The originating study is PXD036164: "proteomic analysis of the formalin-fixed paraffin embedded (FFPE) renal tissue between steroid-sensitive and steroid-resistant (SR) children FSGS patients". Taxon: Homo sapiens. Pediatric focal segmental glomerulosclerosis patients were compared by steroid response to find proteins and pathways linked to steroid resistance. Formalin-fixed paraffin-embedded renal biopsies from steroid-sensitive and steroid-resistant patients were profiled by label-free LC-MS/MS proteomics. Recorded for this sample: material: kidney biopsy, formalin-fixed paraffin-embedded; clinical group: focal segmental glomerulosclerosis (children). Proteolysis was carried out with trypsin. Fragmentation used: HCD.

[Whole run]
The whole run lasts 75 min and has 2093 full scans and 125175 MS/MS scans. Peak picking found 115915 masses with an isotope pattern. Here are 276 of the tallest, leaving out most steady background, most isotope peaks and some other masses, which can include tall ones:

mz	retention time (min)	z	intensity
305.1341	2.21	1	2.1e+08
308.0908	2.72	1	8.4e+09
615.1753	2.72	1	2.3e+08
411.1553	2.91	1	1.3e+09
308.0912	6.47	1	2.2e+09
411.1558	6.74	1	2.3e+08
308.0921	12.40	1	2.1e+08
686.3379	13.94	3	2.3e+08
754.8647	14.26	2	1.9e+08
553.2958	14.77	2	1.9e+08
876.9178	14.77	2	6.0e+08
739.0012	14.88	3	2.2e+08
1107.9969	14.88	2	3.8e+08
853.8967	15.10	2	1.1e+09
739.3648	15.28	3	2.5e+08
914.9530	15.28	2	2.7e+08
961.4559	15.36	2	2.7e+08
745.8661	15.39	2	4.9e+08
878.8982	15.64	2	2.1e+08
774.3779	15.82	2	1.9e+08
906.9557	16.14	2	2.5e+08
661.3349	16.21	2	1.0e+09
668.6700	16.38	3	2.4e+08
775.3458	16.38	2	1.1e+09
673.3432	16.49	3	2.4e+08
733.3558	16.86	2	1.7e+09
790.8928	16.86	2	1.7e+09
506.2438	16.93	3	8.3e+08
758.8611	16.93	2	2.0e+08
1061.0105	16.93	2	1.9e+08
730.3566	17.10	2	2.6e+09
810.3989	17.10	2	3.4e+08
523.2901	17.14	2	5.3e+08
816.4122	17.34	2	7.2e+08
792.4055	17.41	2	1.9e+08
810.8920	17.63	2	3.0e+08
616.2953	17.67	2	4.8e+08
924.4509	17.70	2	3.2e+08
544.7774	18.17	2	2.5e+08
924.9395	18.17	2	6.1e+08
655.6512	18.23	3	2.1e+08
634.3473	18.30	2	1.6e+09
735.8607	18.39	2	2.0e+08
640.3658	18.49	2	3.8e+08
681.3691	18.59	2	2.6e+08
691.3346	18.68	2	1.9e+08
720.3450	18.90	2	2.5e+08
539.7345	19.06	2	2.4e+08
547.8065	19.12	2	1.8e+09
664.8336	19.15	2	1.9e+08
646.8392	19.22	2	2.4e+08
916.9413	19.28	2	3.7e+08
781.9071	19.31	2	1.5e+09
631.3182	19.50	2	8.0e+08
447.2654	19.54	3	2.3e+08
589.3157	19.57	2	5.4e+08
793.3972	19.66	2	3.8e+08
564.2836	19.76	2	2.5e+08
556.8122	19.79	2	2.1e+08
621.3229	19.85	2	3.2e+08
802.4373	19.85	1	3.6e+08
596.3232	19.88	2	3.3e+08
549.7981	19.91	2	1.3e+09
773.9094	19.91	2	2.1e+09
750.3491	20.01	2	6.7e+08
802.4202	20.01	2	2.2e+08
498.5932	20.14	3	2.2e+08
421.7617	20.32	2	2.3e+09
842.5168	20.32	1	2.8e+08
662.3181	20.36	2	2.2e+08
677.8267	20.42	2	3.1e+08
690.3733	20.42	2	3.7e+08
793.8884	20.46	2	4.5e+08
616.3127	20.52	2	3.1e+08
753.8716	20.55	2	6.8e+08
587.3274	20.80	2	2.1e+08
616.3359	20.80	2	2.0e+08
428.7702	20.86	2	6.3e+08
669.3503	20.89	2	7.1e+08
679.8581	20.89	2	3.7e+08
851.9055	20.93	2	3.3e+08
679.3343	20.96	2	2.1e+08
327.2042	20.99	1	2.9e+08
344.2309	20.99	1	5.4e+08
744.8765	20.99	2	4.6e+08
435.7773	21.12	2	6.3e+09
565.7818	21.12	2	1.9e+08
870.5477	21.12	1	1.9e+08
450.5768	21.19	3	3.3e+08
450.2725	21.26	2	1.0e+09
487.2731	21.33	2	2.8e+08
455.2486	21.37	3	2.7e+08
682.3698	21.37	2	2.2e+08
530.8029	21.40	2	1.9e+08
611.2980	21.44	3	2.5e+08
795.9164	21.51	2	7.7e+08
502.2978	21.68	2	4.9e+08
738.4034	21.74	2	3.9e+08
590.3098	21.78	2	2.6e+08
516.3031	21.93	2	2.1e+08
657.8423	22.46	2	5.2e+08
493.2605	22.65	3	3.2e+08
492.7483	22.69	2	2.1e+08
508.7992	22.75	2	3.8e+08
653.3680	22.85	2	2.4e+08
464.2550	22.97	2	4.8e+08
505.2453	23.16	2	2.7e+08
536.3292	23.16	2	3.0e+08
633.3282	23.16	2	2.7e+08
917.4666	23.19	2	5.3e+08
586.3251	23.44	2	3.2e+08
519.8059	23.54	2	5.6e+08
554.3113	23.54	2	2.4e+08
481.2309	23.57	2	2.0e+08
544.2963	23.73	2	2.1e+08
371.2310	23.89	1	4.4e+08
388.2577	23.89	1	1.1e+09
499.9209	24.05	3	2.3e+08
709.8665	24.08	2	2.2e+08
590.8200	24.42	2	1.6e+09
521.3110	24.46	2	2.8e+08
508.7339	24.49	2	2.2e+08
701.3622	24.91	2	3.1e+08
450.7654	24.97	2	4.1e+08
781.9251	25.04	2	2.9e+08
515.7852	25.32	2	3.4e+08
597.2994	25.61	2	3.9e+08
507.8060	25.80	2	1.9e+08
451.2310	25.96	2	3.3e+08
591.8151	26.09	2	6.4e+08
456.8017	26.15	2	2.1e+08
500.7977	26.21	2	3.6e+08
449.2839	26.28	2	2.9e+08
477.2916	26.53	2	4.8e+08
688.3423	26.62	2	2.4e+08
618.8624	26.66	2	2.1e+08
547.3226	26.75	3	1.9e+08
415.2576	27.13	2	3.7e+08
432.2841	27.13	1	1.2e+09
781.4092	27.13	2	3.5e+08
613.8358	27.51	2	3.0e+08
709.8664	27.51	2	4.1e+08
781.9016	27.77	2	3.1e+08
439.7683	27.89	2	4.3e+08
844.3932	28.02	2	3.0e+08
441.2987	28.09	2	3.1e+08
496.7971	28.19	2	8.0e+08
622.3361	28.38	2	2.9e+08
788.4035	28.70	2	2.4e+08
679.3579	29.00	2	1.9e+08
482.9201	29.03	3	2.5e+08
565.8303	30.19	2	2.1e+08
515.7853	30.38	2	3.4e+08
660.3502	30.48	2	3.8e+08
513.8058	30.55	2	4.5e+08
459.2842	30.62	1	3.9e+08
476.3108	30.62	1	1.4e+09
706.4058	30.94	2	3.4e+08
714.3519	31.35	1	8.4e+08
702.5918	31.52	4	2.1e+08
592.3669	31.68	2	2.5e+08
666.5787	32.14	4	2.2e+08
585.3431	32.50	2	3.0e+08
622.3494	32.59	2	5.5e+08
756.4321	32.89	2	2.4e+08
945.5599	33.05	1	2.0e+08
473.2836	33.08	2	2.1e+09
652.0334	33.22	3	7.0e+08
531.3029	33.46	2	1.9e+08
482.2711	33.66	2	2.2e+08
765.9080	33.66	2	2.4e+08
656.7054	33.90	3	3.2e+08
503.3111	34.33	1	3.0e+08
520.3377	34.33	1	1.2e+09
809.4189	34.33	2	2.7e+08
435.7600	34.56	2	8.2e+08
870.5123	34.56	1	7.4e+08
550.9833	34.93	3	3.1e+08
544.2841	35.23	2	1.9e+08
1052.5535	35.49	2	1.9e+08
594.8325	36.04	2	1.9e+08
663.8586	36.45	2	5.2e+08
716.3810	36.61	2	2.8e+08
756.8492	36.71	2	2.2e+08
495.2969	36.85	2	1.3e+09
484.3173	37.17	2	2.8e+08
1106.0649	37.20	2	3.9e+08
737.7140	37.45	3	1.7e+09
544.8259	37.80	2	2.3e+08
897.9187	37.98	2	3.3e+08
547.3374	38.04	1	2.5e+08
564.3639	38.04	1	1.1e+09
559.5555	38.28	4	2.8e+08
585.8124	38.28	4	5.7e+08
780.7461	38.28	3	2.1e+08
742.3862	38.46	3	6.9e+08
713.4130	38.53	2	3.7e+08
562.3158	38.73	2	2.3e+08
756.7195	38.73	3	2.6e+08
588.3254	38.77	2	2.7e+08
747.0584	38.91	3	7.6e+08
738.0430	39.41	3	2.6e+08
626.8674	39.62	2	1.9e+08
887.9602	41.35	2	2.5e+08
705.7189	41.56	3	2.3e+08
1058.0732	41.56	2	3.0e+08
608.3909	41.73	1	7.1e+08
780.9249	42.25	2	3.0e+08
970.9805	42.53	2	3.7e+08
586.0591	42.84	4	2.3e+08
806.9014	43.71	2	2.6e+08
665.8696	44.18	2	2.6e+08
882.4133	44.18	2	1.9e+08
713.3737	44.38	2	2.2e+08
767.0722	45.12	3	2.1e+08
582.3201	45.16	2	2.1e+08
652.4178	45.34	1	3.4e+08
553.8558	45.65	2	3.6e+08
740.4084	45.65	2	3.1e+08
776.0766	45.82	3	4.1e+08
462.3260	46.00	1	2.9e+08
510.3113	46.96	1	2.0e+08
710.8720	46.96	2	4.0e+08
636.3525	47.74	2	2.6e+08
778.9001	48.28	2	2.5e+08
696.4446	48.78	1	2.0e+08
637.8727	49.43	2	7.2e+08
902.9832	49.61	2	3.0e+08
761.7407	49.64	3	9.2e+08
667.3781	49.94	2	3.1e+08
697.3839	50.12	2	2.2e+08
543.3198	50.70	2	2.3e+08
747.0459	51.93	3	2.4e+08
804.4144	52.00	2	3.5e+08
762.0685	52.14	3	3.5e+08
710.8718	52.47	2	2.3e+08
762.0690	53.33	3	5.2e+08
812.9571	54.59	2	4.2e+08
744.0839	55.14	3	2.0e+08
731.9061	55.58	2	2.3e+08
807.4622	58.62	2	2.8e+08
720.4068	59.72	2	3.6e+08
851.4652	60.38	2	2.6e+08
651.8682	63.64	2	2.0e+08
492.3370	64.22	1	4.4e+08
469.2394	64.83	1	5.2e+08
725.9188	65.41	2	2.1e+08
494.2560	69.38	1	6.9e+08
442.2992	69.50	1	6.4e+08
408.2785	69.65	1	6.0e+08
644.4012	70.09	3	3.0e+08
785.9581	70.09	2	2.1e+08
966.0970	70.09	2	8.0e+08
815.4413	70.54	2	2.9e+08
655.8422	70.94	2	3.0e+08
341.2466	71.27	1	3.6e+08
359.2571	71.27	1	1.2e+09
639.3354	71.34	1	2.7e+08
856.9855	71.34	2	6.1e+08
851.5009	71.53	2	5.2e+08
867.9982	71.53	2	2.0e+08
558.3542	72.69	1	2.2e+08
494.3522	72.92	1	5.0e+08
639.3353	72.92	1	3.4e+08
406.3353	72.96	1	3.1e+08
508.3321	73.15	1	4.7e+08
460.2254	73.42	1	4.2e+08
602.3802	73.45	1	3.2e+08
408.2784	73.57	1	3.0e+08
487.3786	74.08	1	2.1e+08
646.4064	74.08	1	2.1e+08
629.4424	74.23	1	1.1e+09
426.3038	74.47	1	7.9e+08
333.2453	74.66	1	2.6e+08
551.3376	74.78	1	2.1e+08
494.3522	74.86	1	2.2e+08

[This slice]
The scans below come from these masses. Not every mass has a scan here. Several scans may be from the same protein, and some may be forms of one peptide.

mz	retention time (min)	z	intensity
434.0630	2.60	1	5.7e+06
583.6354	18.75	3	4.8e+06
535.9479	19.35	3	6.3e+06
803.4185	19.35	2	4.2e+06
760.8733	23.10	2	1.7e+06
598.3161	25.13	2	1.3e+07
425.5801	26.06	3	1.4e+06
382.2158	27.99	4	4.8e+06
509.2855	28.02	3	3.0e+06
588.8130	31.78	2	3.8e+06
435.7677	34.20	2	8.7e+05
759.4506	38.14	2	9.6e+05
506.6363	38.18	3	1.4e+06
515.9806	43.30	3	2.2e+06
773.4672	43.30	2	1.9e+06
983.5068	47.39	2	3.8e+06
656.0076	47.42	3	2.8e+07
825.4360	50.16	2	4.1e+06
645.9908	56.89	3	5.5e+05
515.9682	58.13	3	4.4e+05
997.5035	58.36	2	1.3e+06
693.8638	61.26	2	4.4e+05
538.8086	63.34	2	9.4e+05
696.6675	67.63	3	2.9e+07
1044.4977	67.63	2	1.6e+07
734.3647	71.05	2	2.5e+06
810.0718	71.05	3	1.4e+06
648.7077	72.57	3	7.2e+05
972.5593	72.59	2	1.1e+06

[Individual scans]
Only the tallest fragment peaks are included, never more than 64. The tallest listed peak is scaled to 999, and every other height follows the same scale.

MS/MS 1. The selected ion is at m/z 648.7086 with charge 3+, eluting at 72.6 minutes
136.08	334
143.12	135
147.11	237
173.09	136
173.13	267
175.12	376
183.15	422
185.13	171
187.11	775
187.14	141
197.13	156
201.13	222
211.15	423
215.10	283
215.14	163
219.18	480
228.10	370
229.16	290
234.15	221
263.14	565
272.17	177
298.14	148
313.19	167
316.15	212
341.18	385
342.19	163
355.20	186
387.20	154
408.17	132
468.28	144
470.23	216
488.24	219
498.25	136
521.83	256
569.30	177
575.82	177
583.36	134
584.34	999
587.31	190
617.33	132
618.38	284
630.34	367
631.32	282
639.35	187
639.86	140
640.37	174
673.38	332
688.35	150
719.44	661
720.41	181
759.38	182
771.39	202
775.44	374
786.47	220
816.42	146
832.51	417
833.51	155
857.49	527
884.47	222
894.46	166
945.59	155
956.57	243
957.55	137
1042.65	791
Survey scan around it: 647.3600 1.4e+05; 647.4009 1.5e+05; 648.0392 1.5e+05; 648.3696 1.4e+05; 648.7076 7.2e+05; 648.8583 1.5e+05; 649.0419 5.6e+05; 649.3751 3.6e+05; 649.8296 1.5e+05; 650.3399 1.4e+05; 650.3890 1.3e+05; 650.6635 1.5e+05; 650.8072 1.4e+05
Ions assigned: y1+ 147.11 | y2+ 234.15 | y6+ 618.38 | y7+ 719.44 | y8+ 832.51 | y9+ 945.59 | y10+ 1042.65 | y10++ 521.83 | b2+ 215.10 | b3+ 316.15 | b5+ 488.24 | b6+ 587.31 | y14-NH3++ 720.41 | b3-H2O+ 298.14 | b5-H2O+ 470.23 | b6-H2O+ 569.30 | a2+ 187.11
Top candidate: DVTATVDSLPLITASILSK (confident, 99%)

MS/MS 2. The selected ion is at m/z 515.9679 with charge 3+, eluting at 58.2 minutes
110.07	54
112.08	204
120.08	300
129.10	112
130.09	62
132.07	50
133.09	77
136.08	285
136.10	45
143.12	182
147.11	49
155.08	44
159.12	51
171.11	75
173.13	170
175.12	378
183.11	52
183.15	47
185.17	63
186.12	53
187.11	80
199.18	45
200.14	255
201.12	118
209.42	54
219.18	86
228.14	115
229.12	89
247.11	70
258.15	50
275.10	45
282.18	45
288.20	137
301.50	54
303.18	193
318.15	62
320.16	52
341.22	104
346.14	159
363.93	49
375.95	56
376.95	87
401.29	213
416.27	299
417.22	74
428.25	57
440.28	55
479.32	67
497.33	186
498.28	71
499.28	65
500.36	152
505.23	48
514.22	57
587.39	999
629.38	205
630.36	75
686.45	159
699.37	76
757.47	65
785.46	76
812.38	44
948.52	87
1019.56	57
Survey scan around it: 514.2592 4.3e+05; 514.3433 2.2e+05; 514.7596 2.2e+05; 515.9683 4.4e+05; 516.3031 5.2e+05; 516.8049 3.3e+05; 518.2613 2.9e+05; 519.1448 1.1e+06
Ions assigned: y1+ 175.12 | y3+ 303.18 | y4+ 416.27 | y6+ 629.38 | y7+ 785.46 | y8+ 948.52 | y9+ 1019.56 | b2+ 228.14 | b3+ 341.22 | b4+ 428.25 | a2+ 200.14 | imm Y 136.08
Top candidate: NLLSVAYK[Formyl]NVIGAR (fairly confident, 90%)

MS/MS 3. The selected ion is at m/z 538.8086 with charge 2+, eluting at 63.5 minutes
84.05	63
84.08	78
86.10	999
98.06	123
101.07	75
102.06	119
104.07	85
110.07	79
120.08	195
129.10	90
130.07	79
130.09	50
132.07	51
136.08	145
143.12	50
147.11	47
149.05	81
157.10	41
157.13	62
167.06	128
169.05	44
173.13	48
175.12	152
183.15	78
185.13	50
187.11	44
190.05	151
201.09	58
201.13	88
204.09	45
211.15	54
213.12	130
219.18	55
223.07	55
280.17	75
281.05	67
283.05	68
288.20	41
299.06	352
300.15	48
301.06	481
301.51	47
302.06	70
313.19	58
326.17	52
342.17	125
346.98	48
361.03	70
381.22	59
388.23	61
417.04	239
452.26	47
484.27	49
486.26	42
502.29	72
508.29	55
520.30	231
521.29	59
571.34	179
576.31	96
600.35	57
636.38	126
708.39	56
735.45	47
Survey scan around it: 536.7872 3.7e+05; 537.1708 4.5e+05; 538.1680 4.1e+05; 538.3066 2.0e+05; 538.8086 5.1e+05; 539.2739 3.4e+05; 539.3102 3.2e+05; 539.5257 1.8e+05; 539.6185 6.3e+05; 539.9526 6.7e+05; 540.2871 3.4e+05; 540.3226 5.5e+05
Ions assigned: y1+ 147.11 | y3+ 381.22 | y4+ 452.26 | y6+ 636.38 | y7+ 735.45 | b2+ 213.12 | b3+ 342.17 | y1-H2O+ 129.10 | y1-NH3+ 130.09 | y2-NH3+ 201.13 | a2+ 185.13 | imm E-H2O 84.05 | imm K-NH3 84.08 | imm L/I 86.10 | imm E 102.06 | imm Y 136.08
Top candidate: [Formyl]-LAEVALAYAK (leaning, 70%) or other (doubtful, 30%)

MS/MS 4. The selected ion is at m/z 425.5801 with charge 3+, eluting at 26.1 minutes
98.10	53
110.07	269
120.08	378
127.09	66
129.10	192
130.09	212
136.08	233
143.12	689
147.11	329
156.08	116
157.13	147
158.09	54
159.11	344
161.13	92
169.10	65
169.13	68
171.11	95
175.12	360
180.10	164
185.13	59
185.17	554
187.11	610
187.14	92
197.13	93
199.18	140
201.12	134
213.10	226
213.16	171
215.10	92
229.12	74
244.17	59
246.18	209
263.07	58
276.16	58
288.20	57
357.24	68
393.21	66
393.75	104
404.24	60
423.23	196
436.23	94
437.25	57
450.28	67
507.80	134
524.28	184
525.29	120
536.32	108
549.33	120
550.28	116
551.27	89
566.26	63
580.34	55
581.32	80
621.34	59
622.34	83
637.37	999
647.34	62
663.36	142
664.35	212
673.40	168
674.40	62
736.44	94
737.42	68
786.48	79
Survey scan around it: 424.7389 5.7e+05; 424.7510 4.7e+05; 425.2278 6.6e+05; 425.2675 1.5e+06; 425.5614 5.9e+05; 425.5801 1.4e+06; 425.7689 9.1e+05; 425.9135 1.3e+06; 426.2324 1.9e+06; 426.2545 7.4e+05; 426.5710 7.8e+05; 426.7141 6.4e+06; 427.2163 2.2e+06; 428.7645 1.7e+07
Ions assigned: y1+ 175.12 | y4++ 244.17 | y6+ 673.40 | y7+ 786.48 | y7++ 393.75 | y8++ 450.28 | y9++ 507.80 | y10++ 581.32 | y1-NH3+ 158.09 | b2-CH4SO+ 197.13
Top candidate: LM[Oxidation]DLLGEGLK[Methyl]R (doubtful, 35%) or other (leaning, 65%)

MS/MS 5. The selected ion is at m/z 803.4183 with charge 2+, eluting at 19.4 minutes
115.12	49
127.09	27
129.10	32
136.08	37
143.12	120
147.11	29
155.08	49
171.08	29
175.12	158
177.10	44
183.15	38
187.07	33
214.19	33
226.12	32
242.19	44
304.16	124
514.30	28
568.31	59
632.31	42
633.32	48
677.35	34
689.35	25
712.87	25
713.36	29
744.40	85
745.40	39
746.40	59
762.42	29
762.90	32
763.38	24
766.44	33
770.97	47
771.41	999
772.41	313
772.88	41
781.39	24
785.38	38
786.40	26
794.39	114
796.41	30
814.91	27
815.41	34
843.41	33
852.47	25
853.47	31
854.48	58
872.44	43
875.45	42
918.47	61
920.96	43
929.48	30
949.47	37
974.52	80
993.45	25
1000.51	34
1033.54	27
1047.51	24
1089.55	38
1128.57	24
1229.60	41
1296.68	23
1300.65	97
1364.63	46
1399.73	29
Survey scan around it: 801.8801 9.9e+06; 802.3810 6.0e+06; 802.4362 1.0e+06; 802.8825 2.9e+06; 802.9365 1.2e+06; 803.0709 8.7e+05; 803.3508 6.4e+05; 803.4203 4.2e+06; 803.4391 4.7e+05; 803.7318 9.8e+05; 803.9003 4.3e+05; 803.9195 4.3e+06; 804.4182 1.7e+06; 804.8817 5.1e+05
Ions assigned: y1+ 175.12 | y2+ 304.16 | y5+ 633.32 | y6+ 746.40 | y7+ 875.45 | y8+ 974.52 | y9+ 1089.55 | y12+ 1364.63 | b2+ 242.19 | b6+ 632.31 | y12-CH4SO+ 1300.65 | b6-CH4SO+ 568.31 | b7-H2O+ 713.36 | b8-NH3+ 843.41 | a1+ 115.12 | a2+ 214.19 | p-CH4SO++ 771.41
Top candidate: K[Methyl]VAGM[Oxidation]DVELTVEER (fairly confident, 90%)

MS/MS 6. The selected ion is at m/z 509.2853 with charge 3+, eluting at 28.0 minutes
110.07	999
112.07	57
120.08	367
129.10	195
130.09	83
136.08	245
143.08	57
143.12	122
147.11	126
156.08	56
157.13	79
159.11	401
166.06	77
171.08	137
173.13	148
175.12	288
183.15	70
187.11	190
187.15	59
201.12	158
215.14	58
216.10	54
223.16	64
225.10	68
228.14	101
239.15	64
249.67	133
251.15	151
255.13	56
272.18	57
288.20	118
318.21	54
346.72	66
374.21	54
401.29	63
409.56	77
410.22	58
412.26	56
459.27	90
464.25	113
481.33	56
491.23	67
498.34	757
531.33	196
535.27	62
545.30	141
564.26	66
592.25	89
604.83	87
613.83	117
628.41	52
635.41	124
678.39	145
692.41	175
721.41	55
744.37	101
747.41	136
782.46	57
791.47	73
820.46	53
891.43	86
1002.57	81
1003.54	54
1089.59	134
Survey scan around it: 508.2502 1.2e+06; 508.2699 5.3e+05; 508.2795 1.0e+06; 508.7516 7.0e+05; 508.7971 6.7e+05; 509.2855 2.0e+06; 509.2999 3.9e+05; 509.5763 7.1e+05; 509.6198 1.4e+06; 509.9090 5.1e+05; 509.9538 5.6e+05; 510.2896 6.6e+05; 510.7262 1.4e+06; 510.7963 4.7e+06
Ions assigned: y1+ 175.12 | y2+ 288.20 | y3+ 401.29 | y4+ 498.34 | y4++ 249.67 | y5+ 635.41 | y5++ 318.21 | y6+ 782.46 | y8+ 1002.57 | y9+ 1089.59 | y9++ 545.30 | y10++ 613.83 | y10+++ 409.56 | b2+ 187.11 | b7+ 744.37 | b8+ 891.43 | y10-H2O++ 604.83 | a2+ 159.11 | int(LH-CO) 223.16 | int(LH) 251.15 | imm H 110.07 | imm F 120.08 | imm Y 136.08
Top candidate: SVLHSGYFHPLLR (confident, 99%)

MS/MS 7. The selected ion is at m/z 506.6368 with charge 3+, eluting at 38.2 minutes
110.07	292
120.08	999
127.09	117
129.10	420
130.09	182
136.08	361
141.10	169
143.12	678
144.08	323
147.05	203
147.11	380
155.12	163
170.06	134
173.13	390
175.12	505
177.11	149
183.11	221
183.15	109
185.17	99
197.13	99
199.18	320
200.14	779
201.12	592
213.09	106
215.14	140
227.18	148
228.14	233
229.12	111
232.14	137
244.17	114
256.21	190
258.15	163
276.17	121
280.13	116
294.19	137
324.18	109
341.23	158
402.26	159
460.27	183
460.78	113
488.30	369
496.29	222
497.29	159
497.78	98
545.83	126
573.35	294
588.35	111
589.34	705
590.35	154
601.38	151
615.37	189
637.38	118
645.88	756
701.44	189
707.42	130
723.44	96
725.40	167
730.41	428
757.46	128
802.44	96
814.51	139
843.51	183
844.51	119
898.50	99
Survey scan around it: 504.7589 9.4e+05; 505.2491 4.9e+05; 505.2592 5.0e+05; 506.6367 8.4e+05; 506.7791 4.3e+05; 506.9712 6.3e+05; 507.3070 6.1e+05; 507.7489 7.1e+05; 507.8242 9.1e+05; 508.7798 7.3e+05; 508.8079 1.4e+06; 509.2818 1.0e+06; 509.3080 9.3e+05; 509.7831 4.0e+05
Against scan 2, this peptide measures about 27.99 Da lighter. Shared peaks include that scan's b2+, b3+ and y1+. Moved by the same mass: that scan's y7+ to 757.46.
Ions assigned: y1+ 175.12 | y7+ 757.46 | y8++ 460.78 | y9++ 496.29 | y10++ 545.83 | y11++ 589.34 | y12++ 645.88 | b2+ 228.14 | b3+ 341.23 | y12-NH3++ 637.38 | a2+ 200.14 | imm Y 136.08
Top candidate: NLLSVAYKNVIGAR (confident, 99%)

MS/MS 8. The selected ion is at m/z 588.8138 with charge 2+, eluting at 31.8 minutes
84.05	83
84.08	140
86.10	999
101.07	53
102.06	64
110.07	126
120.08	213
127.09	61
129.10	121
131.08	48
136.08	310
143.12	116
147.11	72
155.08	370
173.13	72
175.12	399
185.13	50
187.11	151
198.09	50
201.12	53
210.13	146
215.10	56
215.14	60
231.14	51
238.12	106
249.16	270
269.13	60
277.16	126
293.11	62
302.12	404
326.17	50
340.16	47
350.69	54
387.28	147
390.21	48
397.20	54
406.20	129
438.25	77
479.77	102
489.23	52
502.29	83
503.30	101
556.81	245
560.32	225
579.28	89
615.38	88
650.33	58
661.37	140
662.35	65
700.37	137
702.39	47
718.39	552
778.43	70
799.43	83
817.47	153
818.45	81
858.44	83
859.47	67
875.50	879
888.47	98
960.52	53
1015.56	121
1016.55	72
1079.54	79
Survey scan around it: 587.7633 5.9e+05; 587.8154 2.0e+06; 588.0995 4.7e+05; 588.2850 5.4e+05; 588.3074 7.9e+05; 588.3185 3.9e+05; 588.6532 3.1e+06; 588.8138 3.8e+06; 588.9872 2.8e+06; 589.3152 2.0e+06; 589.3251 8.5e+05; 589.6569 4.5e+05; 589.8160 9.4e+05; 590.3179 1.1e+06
Ions assigned: y1+ 175.12 | y3+ 387.28 | y4+ 502.29 | y5+ 615.38 | y7+ 875.50 | y7++ 438.25 | y9+ 1079.54 | b2+ 155.08 | b3+ 302.12 | y9-CH4SO+ 1015.56 | b3-CH4SO+ 238.12 | a2+ 127.09 | p-CH4SO++ 556.81 | int(YL-CO) 249.16 | int(YL) 277.16 | imm L/I 86.10 | imm Y 136.08
Top candidate: PGM[Oxidation]PYLDIVR (fairly confident, 95%)

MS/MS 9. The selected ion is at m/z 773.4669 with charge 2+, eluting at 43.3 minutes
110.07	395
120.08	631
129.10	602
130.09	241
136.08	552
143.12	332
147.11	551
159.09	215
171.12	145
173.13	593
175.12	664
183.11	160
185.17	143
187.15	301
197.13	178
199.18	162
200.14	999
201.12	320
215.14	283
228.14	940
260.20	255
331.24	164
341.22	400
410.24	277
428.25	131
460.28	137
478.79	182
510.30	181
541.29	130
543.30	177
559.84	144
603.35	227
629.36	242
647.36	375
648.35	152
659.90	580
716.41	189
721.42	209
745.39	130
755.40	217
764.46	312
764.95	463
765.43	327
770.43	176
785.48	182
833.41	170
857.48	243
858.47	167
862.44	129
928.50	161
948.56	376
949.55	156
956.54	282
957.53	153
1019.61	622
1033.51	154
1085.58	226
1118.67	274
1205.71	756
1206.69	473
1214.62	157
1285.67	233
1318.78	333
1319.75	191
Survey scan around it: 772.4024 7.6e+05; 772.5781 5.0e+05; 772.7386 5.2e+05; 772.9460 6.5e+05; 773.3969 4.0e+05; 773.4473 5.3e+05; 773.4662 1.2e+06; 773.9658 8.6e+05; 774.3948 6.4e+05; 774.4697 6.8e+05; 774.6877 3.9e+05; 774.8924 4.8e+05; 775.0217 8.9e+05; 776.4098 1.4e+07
Against scan 7, the neutral mass is about 28.03 Da heavier. Shared peaks include scan 7's b2+, b3+ and y1+. Moved by the same mass, divided by the ion's charge: scan 7's y7+ to 785.48, y9++ to 510.30, y10++ to 559.84, y11++ to 603.35, y12++ to 659.90.
Ions assigned: y1+ 175.12 | y6+ 629.36 | y7+ 785.48 | y8+ 948.56 | y9+ 1019.61 | y9++ 510.30 | y10+ 1118.67 | y10++ 559.84 | y11+ 1205.71 | y11++ 603.35 | y12+ 1318.78 | y12++ 659.90 | b2+ 228.14 | b3+ 341.22 | b4+ 428.25 | b4-H2O+ 410.24 | a2+ 200.14 | p-H2O++ 764.46 | p-NH3++ 764.95 | int(VA) 171.12 | int(LS-CO) 173.13 | int(LS-H2O) 183.11 | int(LS) 201.12 | imm Y 136.08
Top candidate: NLLSVAYK[Dimethyl]NVIGAR (fairly confident, 85%) or other (doubtful, 15%)

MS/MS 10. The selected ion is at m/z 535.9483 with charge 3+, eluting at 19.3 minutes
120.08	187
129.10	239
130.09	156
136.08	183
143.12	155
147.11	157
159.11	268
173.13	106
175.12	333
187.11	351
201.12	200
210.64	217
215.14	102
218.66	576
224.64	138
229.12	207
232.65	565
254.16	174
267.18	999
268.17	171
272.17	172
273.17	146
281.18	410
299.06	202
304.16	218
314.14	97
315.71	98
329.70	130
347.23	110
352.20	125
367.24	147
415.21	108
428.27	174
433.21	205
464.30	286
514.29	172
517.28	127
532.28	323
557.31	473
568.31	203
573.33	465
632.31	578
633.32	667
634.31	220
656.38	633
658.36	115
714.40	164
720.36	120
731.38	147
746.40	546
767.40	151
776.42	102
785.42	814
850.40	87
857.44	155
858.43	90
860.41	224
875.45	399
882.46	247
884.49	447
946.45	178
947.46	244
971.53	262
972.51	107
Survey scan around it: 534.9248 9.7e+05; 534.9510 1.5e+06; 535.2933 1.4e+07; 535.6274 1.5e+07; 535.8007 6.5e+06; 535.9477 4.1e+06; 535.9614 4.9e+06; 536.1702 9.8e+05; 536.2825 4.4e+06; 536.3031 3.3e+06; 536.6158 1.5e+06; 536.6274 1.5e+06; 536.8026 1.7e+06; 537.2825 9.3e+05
Same neutral mass as scan 5, at another charge and at about the same time. The peaks in common include that scan's b6+, y1+, y2+, y5+, y6+ and y7+.
Ions assigned: y1+ 175.12 | y2+ 304.16 | y3+ 433.21 | y4+ 532.28 | y5+ 633.32 | y6+ 746.40 | y7+ 875.45 | b5+ 517.28 | b6+ 632.31 | b7+ 731.38 | b8+ 860.41 | y7-H2O+ 857.44 | y7-NH3+ 858.43 | b6-CH4SO+ 568.31
Top candidate: K[Methyl]VAGM[Oxidation]DVELTVEER (leaning, 80%) or KVAGM[Oxidation]D[Methyl]VELTVEER (doubtful, 5%) or other (doubtful, 15%)

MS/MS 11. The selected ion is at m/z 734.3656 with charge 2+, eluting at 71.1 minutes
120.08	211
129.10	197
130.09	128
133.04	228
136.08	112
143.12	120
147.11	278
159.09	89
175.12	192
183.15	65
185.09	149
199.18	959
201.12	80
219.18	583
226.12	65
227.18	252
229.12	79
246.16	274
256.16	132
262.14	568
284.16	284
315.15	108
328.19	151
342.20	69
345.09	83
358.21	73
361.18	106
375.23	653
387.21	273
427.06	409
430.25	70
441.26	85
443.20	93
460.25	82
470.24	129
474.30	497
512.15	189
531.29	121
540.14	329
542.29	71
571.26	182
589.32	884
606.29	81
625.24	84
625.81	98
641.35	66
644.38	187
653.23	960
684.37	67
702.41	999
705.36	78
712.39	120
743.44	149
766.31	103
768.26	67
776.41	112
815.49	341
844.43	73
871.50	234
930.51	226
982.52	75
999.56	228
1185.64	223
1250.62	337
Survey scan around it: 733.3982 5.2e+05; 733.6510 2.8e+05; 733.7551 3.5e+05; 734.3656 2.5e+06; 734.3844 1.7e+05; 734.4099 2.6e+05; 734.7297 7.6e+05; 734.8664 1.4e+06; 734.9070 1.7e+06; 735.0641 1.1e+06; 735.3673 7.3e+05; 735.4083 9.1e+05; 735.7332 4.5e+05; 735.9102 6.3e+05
Ions assigned: y1+ 147.11 | y2+ 262.14 | y3+ 375.23 | y4+ 474.30 | y5+ 589.32 | y6+ 702.41 | y7+ 815.49 | y8+ 930.51 | b2+ 227.18 | b3+ 387.21 | b5+ 653.23 | y1-H2O+ 129.10 | y1-NH3+ 130.09 | a2+ 199.18 | int(DI-CO) 201.12 | int(DI) 229.12 | int(LDV) 328.19 | int(C[Carbamidomethyl]C[Trioxidation]D) 427.06 | int(IC[Carbamidomethyl]C[Trioxidation]D) 540.14 | imm C(cam) 133.04
Top candidate: LIC[Carbamidomethyl]C[Trioxidation]DILDVLDK (fairly confident, 90%)

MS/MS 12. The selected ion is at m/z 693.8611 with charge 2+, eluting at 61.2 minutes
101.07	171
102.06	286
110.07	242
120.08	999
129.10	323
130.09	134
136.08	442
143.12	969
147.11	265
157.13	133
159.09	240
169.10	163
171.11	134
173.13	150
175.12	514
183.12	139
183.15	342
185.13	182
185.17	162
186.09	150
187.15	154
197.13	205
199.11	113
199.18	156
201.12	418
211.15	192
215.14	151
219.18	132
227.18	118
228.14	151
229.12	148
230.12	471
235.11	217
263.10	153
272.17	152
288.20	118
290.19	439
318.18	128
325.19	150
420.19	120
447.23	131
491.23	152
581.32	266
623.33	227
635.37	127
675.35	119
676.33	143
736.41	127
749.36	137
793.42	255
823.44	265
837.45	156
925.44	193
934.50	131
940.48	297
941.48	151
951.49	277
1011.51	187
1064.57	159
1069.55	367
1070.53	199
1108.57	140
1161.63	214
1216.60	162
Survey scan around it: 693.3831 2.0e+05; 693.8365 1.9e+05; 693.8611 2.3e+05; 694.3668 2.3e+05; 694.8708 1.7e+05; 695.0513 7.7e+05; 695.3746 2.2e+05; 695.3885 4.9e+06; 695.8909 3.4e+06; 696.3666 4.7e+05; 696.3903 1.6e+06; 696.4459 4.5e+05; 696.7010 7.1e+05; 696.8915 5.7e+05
Ions assigned: y1+ 175.12 | y2+ 288.20 | y7+ 793.42 | y8+ 940.48 | y9+ 1069.55 | y10+ 1216.60 | b1+ 171.11 | b2+ 318.18 | b3+ 447.23 | a1+ 143.12 | a2+ 290.19 | imm E 102.06 | imm F 120.08 | imm Y 136.08
Top candidate: [Carbamidomethyl]-LFEFAGYDVLR (fairly confident, 85%) or other (doubtful, 15%)

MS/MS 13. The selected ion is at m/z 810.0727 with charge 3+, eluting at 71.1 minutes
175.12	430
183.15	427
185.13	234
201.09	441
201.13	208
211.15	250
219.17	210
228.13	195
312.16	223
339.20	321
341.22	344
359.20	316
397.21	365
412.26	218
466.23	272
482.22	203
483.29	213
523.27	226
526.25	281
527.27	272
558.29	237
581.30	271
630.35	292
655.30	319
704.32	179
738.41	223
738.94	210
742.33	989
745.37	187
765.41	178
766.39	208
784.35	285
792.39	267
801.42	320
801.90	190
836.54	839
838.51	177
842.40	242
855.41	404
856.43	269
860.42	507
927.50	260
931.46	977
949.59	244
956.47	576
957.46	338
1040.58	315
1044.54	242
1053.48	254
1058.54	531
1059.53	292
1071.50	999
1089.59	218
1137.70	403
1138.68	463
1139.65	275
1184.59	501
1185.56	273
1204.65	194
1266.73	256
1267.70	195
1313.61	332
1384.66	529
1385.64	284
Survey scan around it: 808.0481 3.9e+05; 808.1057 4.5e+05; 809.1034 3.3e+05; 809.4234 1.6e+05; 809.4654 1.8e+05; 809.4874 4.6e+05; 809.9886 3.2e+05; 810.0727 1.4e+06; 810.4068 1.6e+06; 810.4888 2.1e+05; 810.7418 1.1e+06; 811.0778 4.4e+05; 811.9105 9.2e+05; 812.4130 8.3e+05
Ions assigned: y3+ 397.21 | y4+ 526.25 | y5+ 655.30 | y6+ 742.33 | y7+ 855.41 | y8+ 956.47 | y9+ 1071.50 | y10+ 1184.59 | y11+ 1313.61 | y12+ 1384.66 | y15++ 842.40 | b2+ 185.13 | b3+ 341.22 | b4+ 412.26 | b5+ 483.29 | b8+ 860.42 | b9+ 931.46 | b9++ 466.23 | b10+ 1044.54 | b11++ 558.29 | y9-H2O+ 1053.48 | int(AE) 201.09 | int(LS) 201.13 | int(AK[Formyl]) 228.13
Top candidate: LAK[Formyl]AAFDDAIAELDTLSEESYK (fairly confident, 90%)

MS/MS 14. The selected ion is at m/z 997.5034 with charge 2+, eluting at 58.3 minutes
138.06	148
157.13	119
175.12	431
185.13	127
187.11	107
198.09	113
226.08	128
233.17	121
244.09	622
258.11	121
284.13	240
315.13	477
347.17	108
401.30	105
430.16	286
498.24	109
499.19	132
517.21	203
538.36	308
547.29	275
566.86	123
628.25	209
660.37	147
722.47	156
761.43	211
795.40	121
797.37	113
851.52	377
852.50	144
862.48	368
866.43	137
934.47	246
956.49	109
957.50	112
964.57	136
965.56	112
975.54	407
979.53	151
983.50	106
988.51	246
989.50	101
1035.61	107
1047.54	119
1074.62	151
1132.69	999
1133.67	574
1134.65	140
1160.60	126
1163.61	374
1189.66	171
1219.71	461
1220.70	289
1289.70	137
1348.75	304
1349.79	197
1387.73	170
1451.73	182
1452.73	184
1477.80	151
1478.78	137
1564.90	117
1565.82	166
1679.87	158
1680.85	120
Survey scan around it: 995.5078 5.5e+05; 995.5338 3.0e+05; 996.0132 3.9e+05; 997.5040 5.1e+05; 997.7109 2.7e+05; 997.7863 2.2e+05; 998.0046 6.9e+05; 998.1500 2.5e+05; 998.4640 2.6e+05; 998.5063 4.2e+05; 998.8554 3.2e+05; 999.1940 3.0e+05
Ions assigned: y1+ 175.12 | y4+ 538.36 | y6+ 722.47 | y7+ 851.52 | y9+ 1035.61 | y10+ 1132.69 | y11+ 1219.71 | y12+ 1348.75 | y13+ 1477.80 | y15+ 1679.87 | b3+ 244.09 | b4+ 315.13 | b5+ 430.16 | b3-H2O+ 226.08 | int(AAD) 258.11
Top candidate: [Formyl]-GSAADSEESPAIEAIHLLR (fairly confident, 85%) or other (doubtful, 15%)

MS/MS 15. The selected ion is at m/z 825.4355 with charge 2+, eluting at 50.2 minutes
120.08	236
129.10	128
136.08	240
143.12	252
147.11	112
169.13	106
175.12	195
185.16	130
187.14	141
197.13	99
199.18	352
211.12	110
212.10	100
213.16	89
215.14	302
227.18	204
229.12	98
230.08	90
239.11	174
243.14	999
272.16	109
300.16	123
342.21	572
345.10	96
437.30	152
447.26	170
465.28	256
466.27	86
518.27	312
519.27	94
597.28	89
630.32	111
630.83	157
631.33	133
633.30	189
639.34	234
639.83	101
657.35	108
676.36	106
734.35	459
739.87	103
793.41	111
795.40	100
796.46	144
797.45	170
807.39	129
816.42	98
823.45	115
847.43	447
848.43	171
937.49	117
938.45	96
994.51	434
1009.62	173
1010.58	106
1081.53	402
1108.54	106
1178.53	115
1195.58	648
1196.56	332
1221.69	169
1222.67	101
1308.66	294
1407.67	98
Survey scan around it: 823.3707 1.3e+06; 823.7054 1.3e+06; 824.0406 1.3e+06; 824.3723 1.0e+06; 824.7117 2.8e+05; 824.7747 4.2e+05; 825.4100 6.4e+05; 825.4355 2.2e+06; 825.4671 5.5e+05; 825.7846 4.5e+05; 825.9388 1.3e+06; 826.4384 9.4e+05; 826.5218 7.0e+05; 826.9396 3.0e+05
Ions assigned: y1+ 175.12 | y5+ 518.27 | y6+ 633.30 | y7+ 734.35 | y8+ 847.43 | y9+ 994.51 | y10+ 1081.53 | y11+ 1195.58 | y12+ 1308.66 | b2+ 243.14 | b3+ 342.21 | b6-NH3+ 639.34 | a2+ 215.14 | p-H2O++ 816.42 | int(VI-CO) 185.16 | int(VI) 213.16 | int(EV) 229.12 | imm F 120.08
Top candidate: LEVINSFLTDASQGR (confident, 99%)

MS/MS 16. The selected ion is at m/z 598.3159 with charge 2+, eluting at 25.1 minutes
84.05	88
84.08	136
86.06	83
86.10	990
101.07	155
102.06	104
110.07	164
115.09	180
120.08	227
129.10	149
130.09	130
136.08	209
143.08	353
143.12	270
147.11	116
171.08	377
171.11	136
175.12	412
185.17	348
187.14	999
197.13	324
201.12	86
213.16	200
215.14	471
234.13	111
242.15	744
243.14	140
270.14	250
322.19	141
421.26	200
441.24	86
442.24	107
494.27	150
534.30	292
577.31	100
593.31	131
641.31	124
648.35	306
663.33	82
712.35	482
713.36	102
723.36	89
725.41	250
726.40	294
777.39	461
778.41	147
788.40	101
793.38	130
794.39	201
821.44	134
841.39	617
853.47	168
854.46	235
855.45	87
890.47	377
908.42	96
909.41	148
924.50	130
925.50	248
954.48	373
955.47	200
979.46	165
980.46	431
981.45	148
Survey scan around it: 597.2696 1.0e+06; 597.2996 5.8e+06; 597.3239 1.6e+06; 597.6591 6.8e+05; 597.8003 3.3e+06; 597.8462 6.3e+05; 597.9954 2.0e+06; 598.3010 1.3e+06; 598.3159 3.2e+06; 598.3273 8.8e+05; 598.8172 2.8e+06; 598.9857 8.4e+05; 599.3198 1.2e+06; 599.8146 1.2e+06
Ions assigned: y1+ 175.12 | y2+ 322.19 | y4+ 494.27 | y5+ 641.31 | y6+ 712.35 | y7+ 841.39 | y8+ 954.48 | b2+ 143.08 | b3+ 242.15 | y6-CH4SO+ 648.35 | y7-CH4SO+ 777.39 | y8-CH4SO+ 890.47 | a2+ 115.09 | imm E-H2O 84.05 | imm L/I 86.10 | imm E 102.06 | imm F 120.08
Top candidate: AAVLEAM[Oxidation]TAFR (confident, 99%)
Likely co-fragmented peptide: TLADAEGDVFR, charge 2, m/z 597.30; its peaks: b2+ 215.14 | y3+ 421.26 | y5+ 593.31 | y8+ 908.42 | y9+ 979.46

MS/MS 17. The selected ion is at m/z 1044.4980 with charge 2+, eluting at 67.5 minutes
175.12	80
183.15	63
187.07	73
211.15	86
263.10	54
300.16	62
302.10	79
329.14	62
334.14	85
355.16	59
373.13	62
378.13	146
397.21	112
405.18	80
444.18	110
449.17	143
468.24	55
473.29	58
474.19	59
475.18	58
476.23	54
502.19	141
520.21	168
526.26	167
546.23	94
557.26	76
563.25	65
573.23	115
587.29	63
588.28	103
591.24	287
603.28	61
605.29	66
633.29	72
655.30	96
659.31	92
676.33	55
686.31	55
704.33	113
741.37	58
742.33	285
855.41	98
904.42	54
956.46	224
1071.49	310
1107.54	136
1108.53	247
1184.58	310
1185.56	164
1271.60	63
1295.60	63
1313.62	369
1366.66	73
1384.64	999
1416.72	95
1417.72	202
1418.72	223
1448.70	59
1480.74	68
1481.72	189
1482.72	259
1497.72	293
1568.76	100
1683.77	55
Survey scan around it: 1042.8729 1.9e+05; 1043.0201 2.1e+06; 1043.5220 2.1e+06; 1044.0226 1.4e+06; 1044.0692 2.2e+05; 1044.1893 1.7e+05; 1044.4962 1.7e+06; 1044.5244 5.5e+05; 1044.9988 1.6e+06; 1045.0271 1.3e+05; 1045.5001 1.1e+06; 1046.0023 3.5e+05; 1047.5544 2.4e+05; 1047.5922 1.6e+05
Compared with scan 13, this peptide measures about 340.21 Da lighter. Shared peaks include that scan's y5+, y6+, y7+, y8+, y9+, y10+, y11+ and y12+. Moved by the same mass: that scan's b8+ to 520.21 (b5+ here), b9+ to 591.24 (b6+ here), b10+ to 704.33 (b7+ here).
Ions assigned: y3+ 397.21 | y4+ 526.26 | y5+ 655.30 | y6+ 742.33 | y7+ 855.41 | y8+ 956.46 | y9+ 1071.49 | y10+ 1184.58 | y11+ 1313.62 | y12+ 1384.64 | y13+ 1497.72 | y14+ 1568.76 | b4+ 405.18 | b5+ 520.21 | b6+ 591.24 | b7+ 704.33 | b9+ 904.42 | y11-H2O+ 1295.60 | y12-H2O+ 1366.66 | y13-NH3+ 1480.74 | b5-H2O+ 502.19 | b6-H2O+ 573.23 | b7-H2O+ 686.31 | a6+ 563.25 | a7+ 676.33 | int(DA) 187.07 | int(FD) 263.10 | int(DAI) 300.16 | int(DDA) 302.10 | int(AFD) 334.14 | int(FDD) 378.13 | int(AFDD) 449.17
Top candidate: AAFDDAIAELDTLSEESYK (confident, 99%)

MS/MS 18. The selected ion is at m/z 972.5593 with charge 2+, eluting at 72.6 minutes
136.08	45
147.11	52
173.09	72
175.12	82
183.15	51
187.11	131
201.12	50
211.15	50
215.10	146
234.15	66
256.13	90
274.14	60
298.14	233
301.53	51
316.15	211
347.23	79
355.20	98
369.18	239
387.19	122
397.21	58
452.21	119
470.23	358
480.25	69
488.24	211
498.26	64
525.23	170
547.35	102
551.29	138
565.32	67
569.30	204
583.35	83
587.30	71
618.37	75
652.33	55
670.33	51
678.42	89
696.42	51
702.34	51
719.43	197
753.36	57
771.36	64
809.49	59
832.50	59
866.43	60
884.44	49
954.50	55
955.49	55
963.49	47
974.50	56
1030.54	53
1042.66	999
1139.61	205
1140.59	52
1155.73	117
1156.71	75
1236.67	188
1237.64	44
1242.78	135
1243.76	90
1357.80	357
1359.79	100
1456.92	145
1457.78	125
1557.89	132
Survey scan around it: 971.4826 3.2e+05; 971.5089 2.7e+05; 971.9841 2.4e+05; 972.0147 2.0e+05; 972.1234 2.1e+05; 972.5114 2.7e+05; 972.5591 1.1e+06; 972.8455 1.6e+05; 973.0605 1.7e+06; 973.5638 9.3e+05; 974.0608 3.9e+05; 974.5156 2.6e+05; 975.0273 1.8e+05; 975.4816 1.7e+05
Same neutral mass as scan 1, at another charge and at about the same time. The peaks in common include that scan's b5+, b6+, y1+, y2+, y6+, y7+, y8+ and y10+.
Ions assigned: y1+ 147.11 | y2+ 234.15 | y3+ 347.23 | y5+ 547.35 | y6+ 618.37 | y7+ 719.43 | y8+ 832.50 | y10+ 1042.66 | y11+ 1155.73 | y12+ 1242.78 | y13+ 1357.80 | y15+ 1557.89 | b2+ 215.10 | b3+ 316.15 | b4+ 387.19 | b5+ 488.24 | b6+ 587.30 | b7+ 702.34 | b3-H2O+ 298.14 | b4-H2O+ 369.18 | b5-H2O+ 470.23 | b6-H2O+ 569.30 | b8-H2O+ 771.36 | b9-H2O+ 884.44 | a2+ 187.11 | int(TA) 173.09 | int(LP-CO) 183.15 | int(VT) 201.12 | int(LP) 211.15 | int(TAT-H2O) 256.13 | int(TAT) 274.14
Top candidate: DVTATVDSLPLITASILSK (confident, 99%)

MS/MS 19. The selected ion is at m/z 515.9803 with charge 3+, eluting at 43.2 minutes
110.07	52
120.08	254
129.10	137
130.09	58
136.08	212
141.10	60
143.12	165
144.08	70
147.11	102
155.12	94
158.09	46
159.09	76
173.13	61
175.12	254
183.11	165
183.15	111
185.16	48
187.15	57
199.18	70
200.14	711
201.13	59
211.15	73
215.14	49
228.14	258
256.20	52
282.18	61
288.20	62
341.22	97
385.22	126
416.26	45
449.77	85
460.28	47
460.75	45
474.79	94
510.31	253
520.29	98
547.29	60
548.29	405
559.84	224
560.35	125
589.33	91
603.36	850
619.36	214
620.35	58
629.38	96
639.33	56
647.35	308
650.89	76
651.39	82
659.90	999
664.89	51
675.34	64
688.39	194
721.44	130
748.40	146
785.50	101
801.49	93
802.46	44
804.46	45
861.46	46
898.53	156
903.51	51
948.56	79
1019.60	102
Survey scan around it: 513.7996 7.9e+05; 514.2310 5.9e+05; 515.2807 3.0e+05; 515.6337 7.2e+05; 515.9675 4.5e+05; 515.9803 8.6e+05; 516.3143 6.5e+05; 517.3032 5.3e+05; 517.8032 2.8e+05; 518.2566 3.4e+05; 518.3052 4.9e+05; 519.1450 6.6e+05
The same neutral mass as scan 9, in a different charge state and at about the same time. Recurring here: scan 9's y1+, y7+, y8+, y9+, y9++, y10++, y11++ and y12++.
Ions assigned: y1+ 175.12 | y4+ 416.26 | y6+ 629.38 | y7+ 785.50 | y8+ 948.56 | y8++ 474.79 | y9+ 1019.60 | y9++ 510.31 | y10++ 559.84 | y11++ 603.36 | y12++ 659.90 | b2+ 228.14 | b3+ 341.22 | b12++ 650.89 | y1-NH3+ 158.09 | y12-NH3++ 651.39 | a2+ 200.14 | int(LS-CO) 173.13 | int(LS-H2O) 183.11 | int(LS) 201.13 | imm Y 136.08
Top candidate: NLLSVAYK[Dimethyl]NVIGAR (fairly confident, 90%)

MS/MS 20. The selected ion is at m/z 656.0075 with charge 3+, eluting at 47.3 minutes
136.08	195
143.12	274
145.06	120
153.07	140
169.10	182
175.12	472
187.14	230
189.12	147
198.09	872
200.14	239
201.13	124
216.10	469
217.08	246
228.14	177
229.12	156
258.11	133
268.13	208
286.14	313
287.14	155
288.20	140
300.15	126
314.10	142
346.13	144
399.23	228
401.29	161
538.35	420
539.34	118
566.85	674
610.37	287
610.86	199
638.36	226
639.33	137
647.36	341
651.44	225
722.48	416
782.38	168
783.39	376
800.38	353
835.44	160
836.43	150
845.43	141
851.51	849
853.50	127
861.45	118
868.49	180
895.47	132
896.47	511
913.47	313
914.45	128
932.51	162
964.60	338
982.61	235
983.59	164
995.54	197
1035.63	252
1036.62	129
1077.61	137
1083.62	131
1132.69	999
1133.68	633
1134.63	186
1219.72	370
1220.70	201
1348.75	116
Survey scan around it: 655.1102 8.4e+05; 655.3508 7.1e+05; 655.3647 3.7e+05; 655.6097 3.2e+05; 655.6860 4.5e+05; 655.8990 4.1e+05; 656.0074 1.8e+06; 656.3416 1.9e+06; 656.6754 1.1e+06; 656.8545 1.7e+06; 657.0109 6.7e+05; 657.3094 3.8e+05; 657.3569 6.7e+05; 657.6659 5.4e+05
Relative to scan 14, this peptide measures about 27.99 Da lighter. Recurring here: that scan's y1+, y4+, y6+, y7+, y9+, y10+, y11+ and y12+. Moved by the same mass: that scan's b3+ to 216.10, b4+ to 287.14.
Ions assigned: y1+ 175.12 | y2+ 288.20 | y3+ 401.29 | y4+ 538.35 | y5+ 651.44 | y6+ 722.48 | y7+ 851.51 | y8+ 964.60 | y9+ 1035.63 | y10+ 1132.69 | y10++ 566.85 | y11+ 1219.72 | y11++ 610.37 | y12+ 1348.75 | b2+ 145.06 | b3+ 216.10 | b4+ 287.14 | b3-H2O+ 198.09 | int(PA) 169.10 | int(SE) 217.08 | int(AAD) 258.11 | int(SEE) 346.13
Top candidate: GSAADSEESPAIEAIHLLR (confident, 99%)

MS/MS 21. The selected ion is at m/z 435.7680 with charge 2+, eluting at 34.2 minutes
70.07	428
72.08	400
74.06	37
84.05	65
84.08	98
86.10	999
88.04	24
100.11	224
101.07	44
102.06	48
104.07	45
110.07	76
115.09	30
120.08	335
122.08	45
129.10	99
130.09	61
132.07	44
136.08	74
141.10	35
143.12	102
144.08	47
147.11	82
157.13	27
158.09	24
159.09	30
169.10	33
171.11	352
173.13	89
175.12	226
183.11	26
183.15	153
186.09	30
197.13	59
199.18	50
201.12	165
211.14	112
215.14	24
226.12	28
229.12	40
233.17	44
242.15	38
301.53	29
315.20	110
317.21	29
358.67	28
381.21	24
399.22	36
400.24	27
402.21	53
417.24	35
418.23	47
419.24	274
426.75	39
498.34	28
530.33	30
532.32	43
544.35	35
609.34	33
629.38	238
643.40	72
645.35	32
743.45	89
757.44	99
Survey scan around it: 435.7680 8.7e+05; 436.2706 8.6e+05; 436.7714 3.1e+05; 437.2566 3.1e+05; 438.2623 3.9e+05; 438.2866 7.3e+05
Ions assigned: y1+ 175.12 | y3+ 419.24 | y5+ 629.38 | y5++ 315.20 | y7+ 757.44 | b2+ 171.11 | b3+ 242.15 | y1-NH3+ 158.09 | y3-NH3+ 402.21 | a2+ 143.12 | int(AP-CO) 141.10 | int(AP) 169.10 | int(PL-CO) 183.15 | int(PL) 211.14 | int(GAP) 226.12 | imm P 70.07 | imm L/I 86.10 | imm F 120.08
Top candidate: LGAPLPFR (confident, 99%)

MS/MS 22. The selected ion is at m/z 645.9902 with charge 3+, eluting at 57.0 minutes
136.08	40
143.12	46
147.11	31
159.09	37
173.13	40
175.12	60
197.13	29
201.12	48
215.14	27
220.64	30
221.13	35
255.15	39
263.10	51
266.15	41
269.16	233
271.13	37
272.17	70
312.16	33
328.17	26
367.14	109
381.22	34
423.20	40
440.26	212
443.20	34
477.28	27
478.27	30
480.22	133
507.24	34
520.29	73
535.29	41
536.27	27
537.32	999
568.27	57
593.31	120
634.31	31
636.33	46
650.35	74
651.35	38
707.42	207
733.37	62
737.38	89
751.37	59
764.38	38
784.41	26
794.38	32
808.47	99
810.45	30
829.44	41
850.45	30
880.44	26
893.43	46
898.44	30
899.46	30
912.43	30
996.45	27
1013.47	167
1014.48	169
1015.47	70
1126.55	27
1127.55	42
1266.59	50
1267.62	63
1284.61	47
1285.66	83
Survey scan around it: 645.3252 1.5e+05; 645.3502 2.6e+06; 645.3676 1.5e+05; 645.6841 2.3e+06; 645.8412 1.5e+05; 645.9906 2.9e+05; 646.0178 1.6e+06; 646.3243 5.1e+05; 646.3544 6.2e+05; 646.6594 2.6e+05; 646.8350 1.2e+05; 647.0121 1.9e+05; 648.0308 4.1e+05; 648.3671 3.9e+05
Ions assigned: y1+ 147.11 | y3+ 423.20 | y4+ 536.27 | y6+ 764.38 | y7+ 893.43 | b5+ 568.27 | b8-H2O+ 912.43
Top candidate: SHTLEFQSLEDLIM[Oxidation]EK (fairly confident, 90%)
Likely co-fragmented peptide: DNHLLGTFDLTGIPPAPR, charge 3, m/z 645.35; its peaks: y1+ 175.12 | y2+ 272.17 | b3+ 367.14 | y4+ 440.26 | y5+ 537.32 | y7+ 707.42 | b7+ 751.37 | y8+ 808.47 | b8+ 898.44 | b9+ 1013.47 | b10+ 1126.55

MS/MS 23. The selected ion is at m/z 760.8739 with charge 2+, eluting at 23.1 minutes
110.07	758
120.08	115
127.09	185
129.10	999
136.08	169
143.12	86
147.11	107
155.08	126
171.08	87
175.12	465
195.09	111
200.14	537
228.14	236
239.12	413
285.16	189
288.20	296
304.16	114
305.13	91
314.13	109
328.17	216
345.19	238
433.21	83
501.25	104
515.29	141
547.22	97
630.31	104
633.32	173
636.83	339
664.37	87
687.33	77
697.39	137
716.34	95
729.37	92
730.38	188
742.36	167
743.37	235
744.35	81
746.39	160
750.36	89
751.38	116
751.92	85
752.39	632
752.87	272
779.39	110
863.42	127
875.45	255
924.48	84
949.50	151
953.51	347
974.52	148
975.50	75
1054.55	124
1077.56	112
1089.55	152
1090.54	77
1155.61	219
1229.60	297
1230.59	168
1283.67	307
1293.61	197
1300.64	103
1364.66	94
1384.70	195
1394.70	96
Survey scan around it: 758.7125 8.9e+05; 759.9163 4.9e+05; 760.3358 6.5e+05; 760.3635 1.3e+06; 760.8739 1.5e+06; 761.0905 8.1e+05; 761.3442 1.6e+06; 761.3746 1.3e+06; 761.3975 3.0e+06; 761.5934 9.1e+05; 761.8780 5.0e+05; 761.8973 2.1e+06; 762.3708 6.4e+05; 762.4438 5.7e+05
Relative to scan 5, this peptide measures about 85.09 Da lighter. Recurring here: scan 5's y1+, y2+, y5+, y7+, y8+, y9+ and y12+. Moved by the same mass: that scan's b6+ to 547.22 (b5+ here).
Ions assigned: y1+ 175.12 | y2+ 304.16 | y3+ 433.21 | y5+ 633.32 | y7+ 875.45 | y8+ 974.52 | y9+ 1089.55 | y11+ 1293.61 | y12+ 1364.66 | b2+ 228.14 | b3+ 285.16 | b5+ 547.22 | y6-NH3+ 729.37 | y11-CH4SO+ 1229.60 | y12-CH4SO+ 1300.64 | a1+ 129.10 | a2+ 200.14
Top candidate: [Carbamidomethyl]-VAGM[Oxidation]DVELTVEER (leaning, 80%) or other (doubtful, 20%)

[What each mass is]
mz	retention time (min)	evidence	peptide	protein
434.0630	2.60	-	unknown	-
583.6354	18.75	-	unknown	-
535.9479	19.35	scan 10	K[Methyl]VAGM[Oxidation]DVELTVEER (site uncertain)	YWHAE
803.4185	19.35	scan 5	K[Methyl]VAGM[Oxidation]DVELTVEER	YWHAE
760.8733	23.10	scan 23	[Carbamidomethyl]-VAGM[Oxidation]DVELTVEER (uncertain)	YWHAE, if the peptide is right
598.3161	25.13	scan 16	AAVLEAM[Oxidation]TAFR	ALAD
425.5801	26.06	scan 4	LM[Oxidation]DLLGEGLK[Methyl]R (only a guess)	RARS1, if the peptide is right
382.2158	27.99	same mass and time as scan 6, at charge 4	SVLHSGYFHPLLR	ALAD
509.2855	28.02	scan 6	SVLHSGYFHPLLR	ALAD
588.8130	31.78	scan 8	PGM[Oxidation]PYLDIVR	ALAD
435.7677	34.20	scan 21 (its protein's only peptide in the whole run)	LGAPLPFR	ARRDC1 (rests on one peptide)
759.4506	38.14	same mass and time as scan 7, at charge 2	NLLSVAYKNVIGAR	YWHAE
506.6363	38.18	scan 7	NLLSVAYKNVIGAR	YWHAE
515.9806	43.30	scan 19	NLLSVAYK[Dimethyl]NVIGAR	YWHAE
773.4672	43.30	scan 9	NLLSVAYK[Dimethyl]NVIGAR	YWHAE
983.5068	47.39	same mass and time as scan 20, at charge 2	GSAADSEESPAIEAIHLLR	ALAD
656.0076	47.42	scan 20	GSAADSEESPAIEAIHLLR	ALAD
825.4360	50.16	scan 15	LEVINSFLTDASQGR	LRATD2
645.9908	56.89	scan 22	SHTLEFQSLEDLIM[Oxidation]EK	LRATD2
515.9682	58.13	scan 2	NLLSVAYK[Formyl]NVIGAR	YWHAE
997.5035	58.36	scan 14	[Formyl]-GSAADSEESPAIEAIHLLR	ALAD
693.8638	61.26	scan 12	[Carbamidomethyl]-LFEFAGYDVLR	RARS1
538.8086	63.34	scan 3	[Formyl]-LAEVALAYAK (uncertain)	ALAD, if the peptide is right
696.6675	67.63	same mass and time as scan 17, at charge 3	AAFDDAIAELDTLSEESYK	YWHAE
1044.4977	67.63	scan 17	AAFDDAIAELDTLSEESYK	YWHAE
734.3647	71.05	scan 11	LIC[Carbamidomethyl]C[Trioxidation]DILDVLDK	YWHAE
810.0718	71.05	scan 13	LAK[Formyl]AAFDDAIAELDTLSEESYK	YWHAE
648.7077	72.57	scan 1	DVTATVDSLPLITASILSK	TYMP
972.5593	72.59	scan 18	DVTATVDSLPLITASILSK	TYMP

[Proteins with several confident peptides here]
- Scans 2, 5, 7, 9, 10, 11, 13, 17 and 19: 5 peptides of 14-3-3 protein epsilon (YWHAE, P62258). These scans cover residues 29-56, 95-106 and 194-215 of its 255 residues. Scan 23 may belong here too.
- Scans 6, 8, 14, 16 and 20: 4 peptides of Delta-aminolevulinic acid dehydratase (ALAD, P13716). These scans cover residues 5-17, 91-109, 253-262 and 298-308 of its 330 residues. Scan 3 may belong here too.
- Scans 15 and 22: 2 peptides of Protein LRATD2 (LRATD2, Q96KN1). These scans cover residues 148-162 and 239-254 of its 310 residues.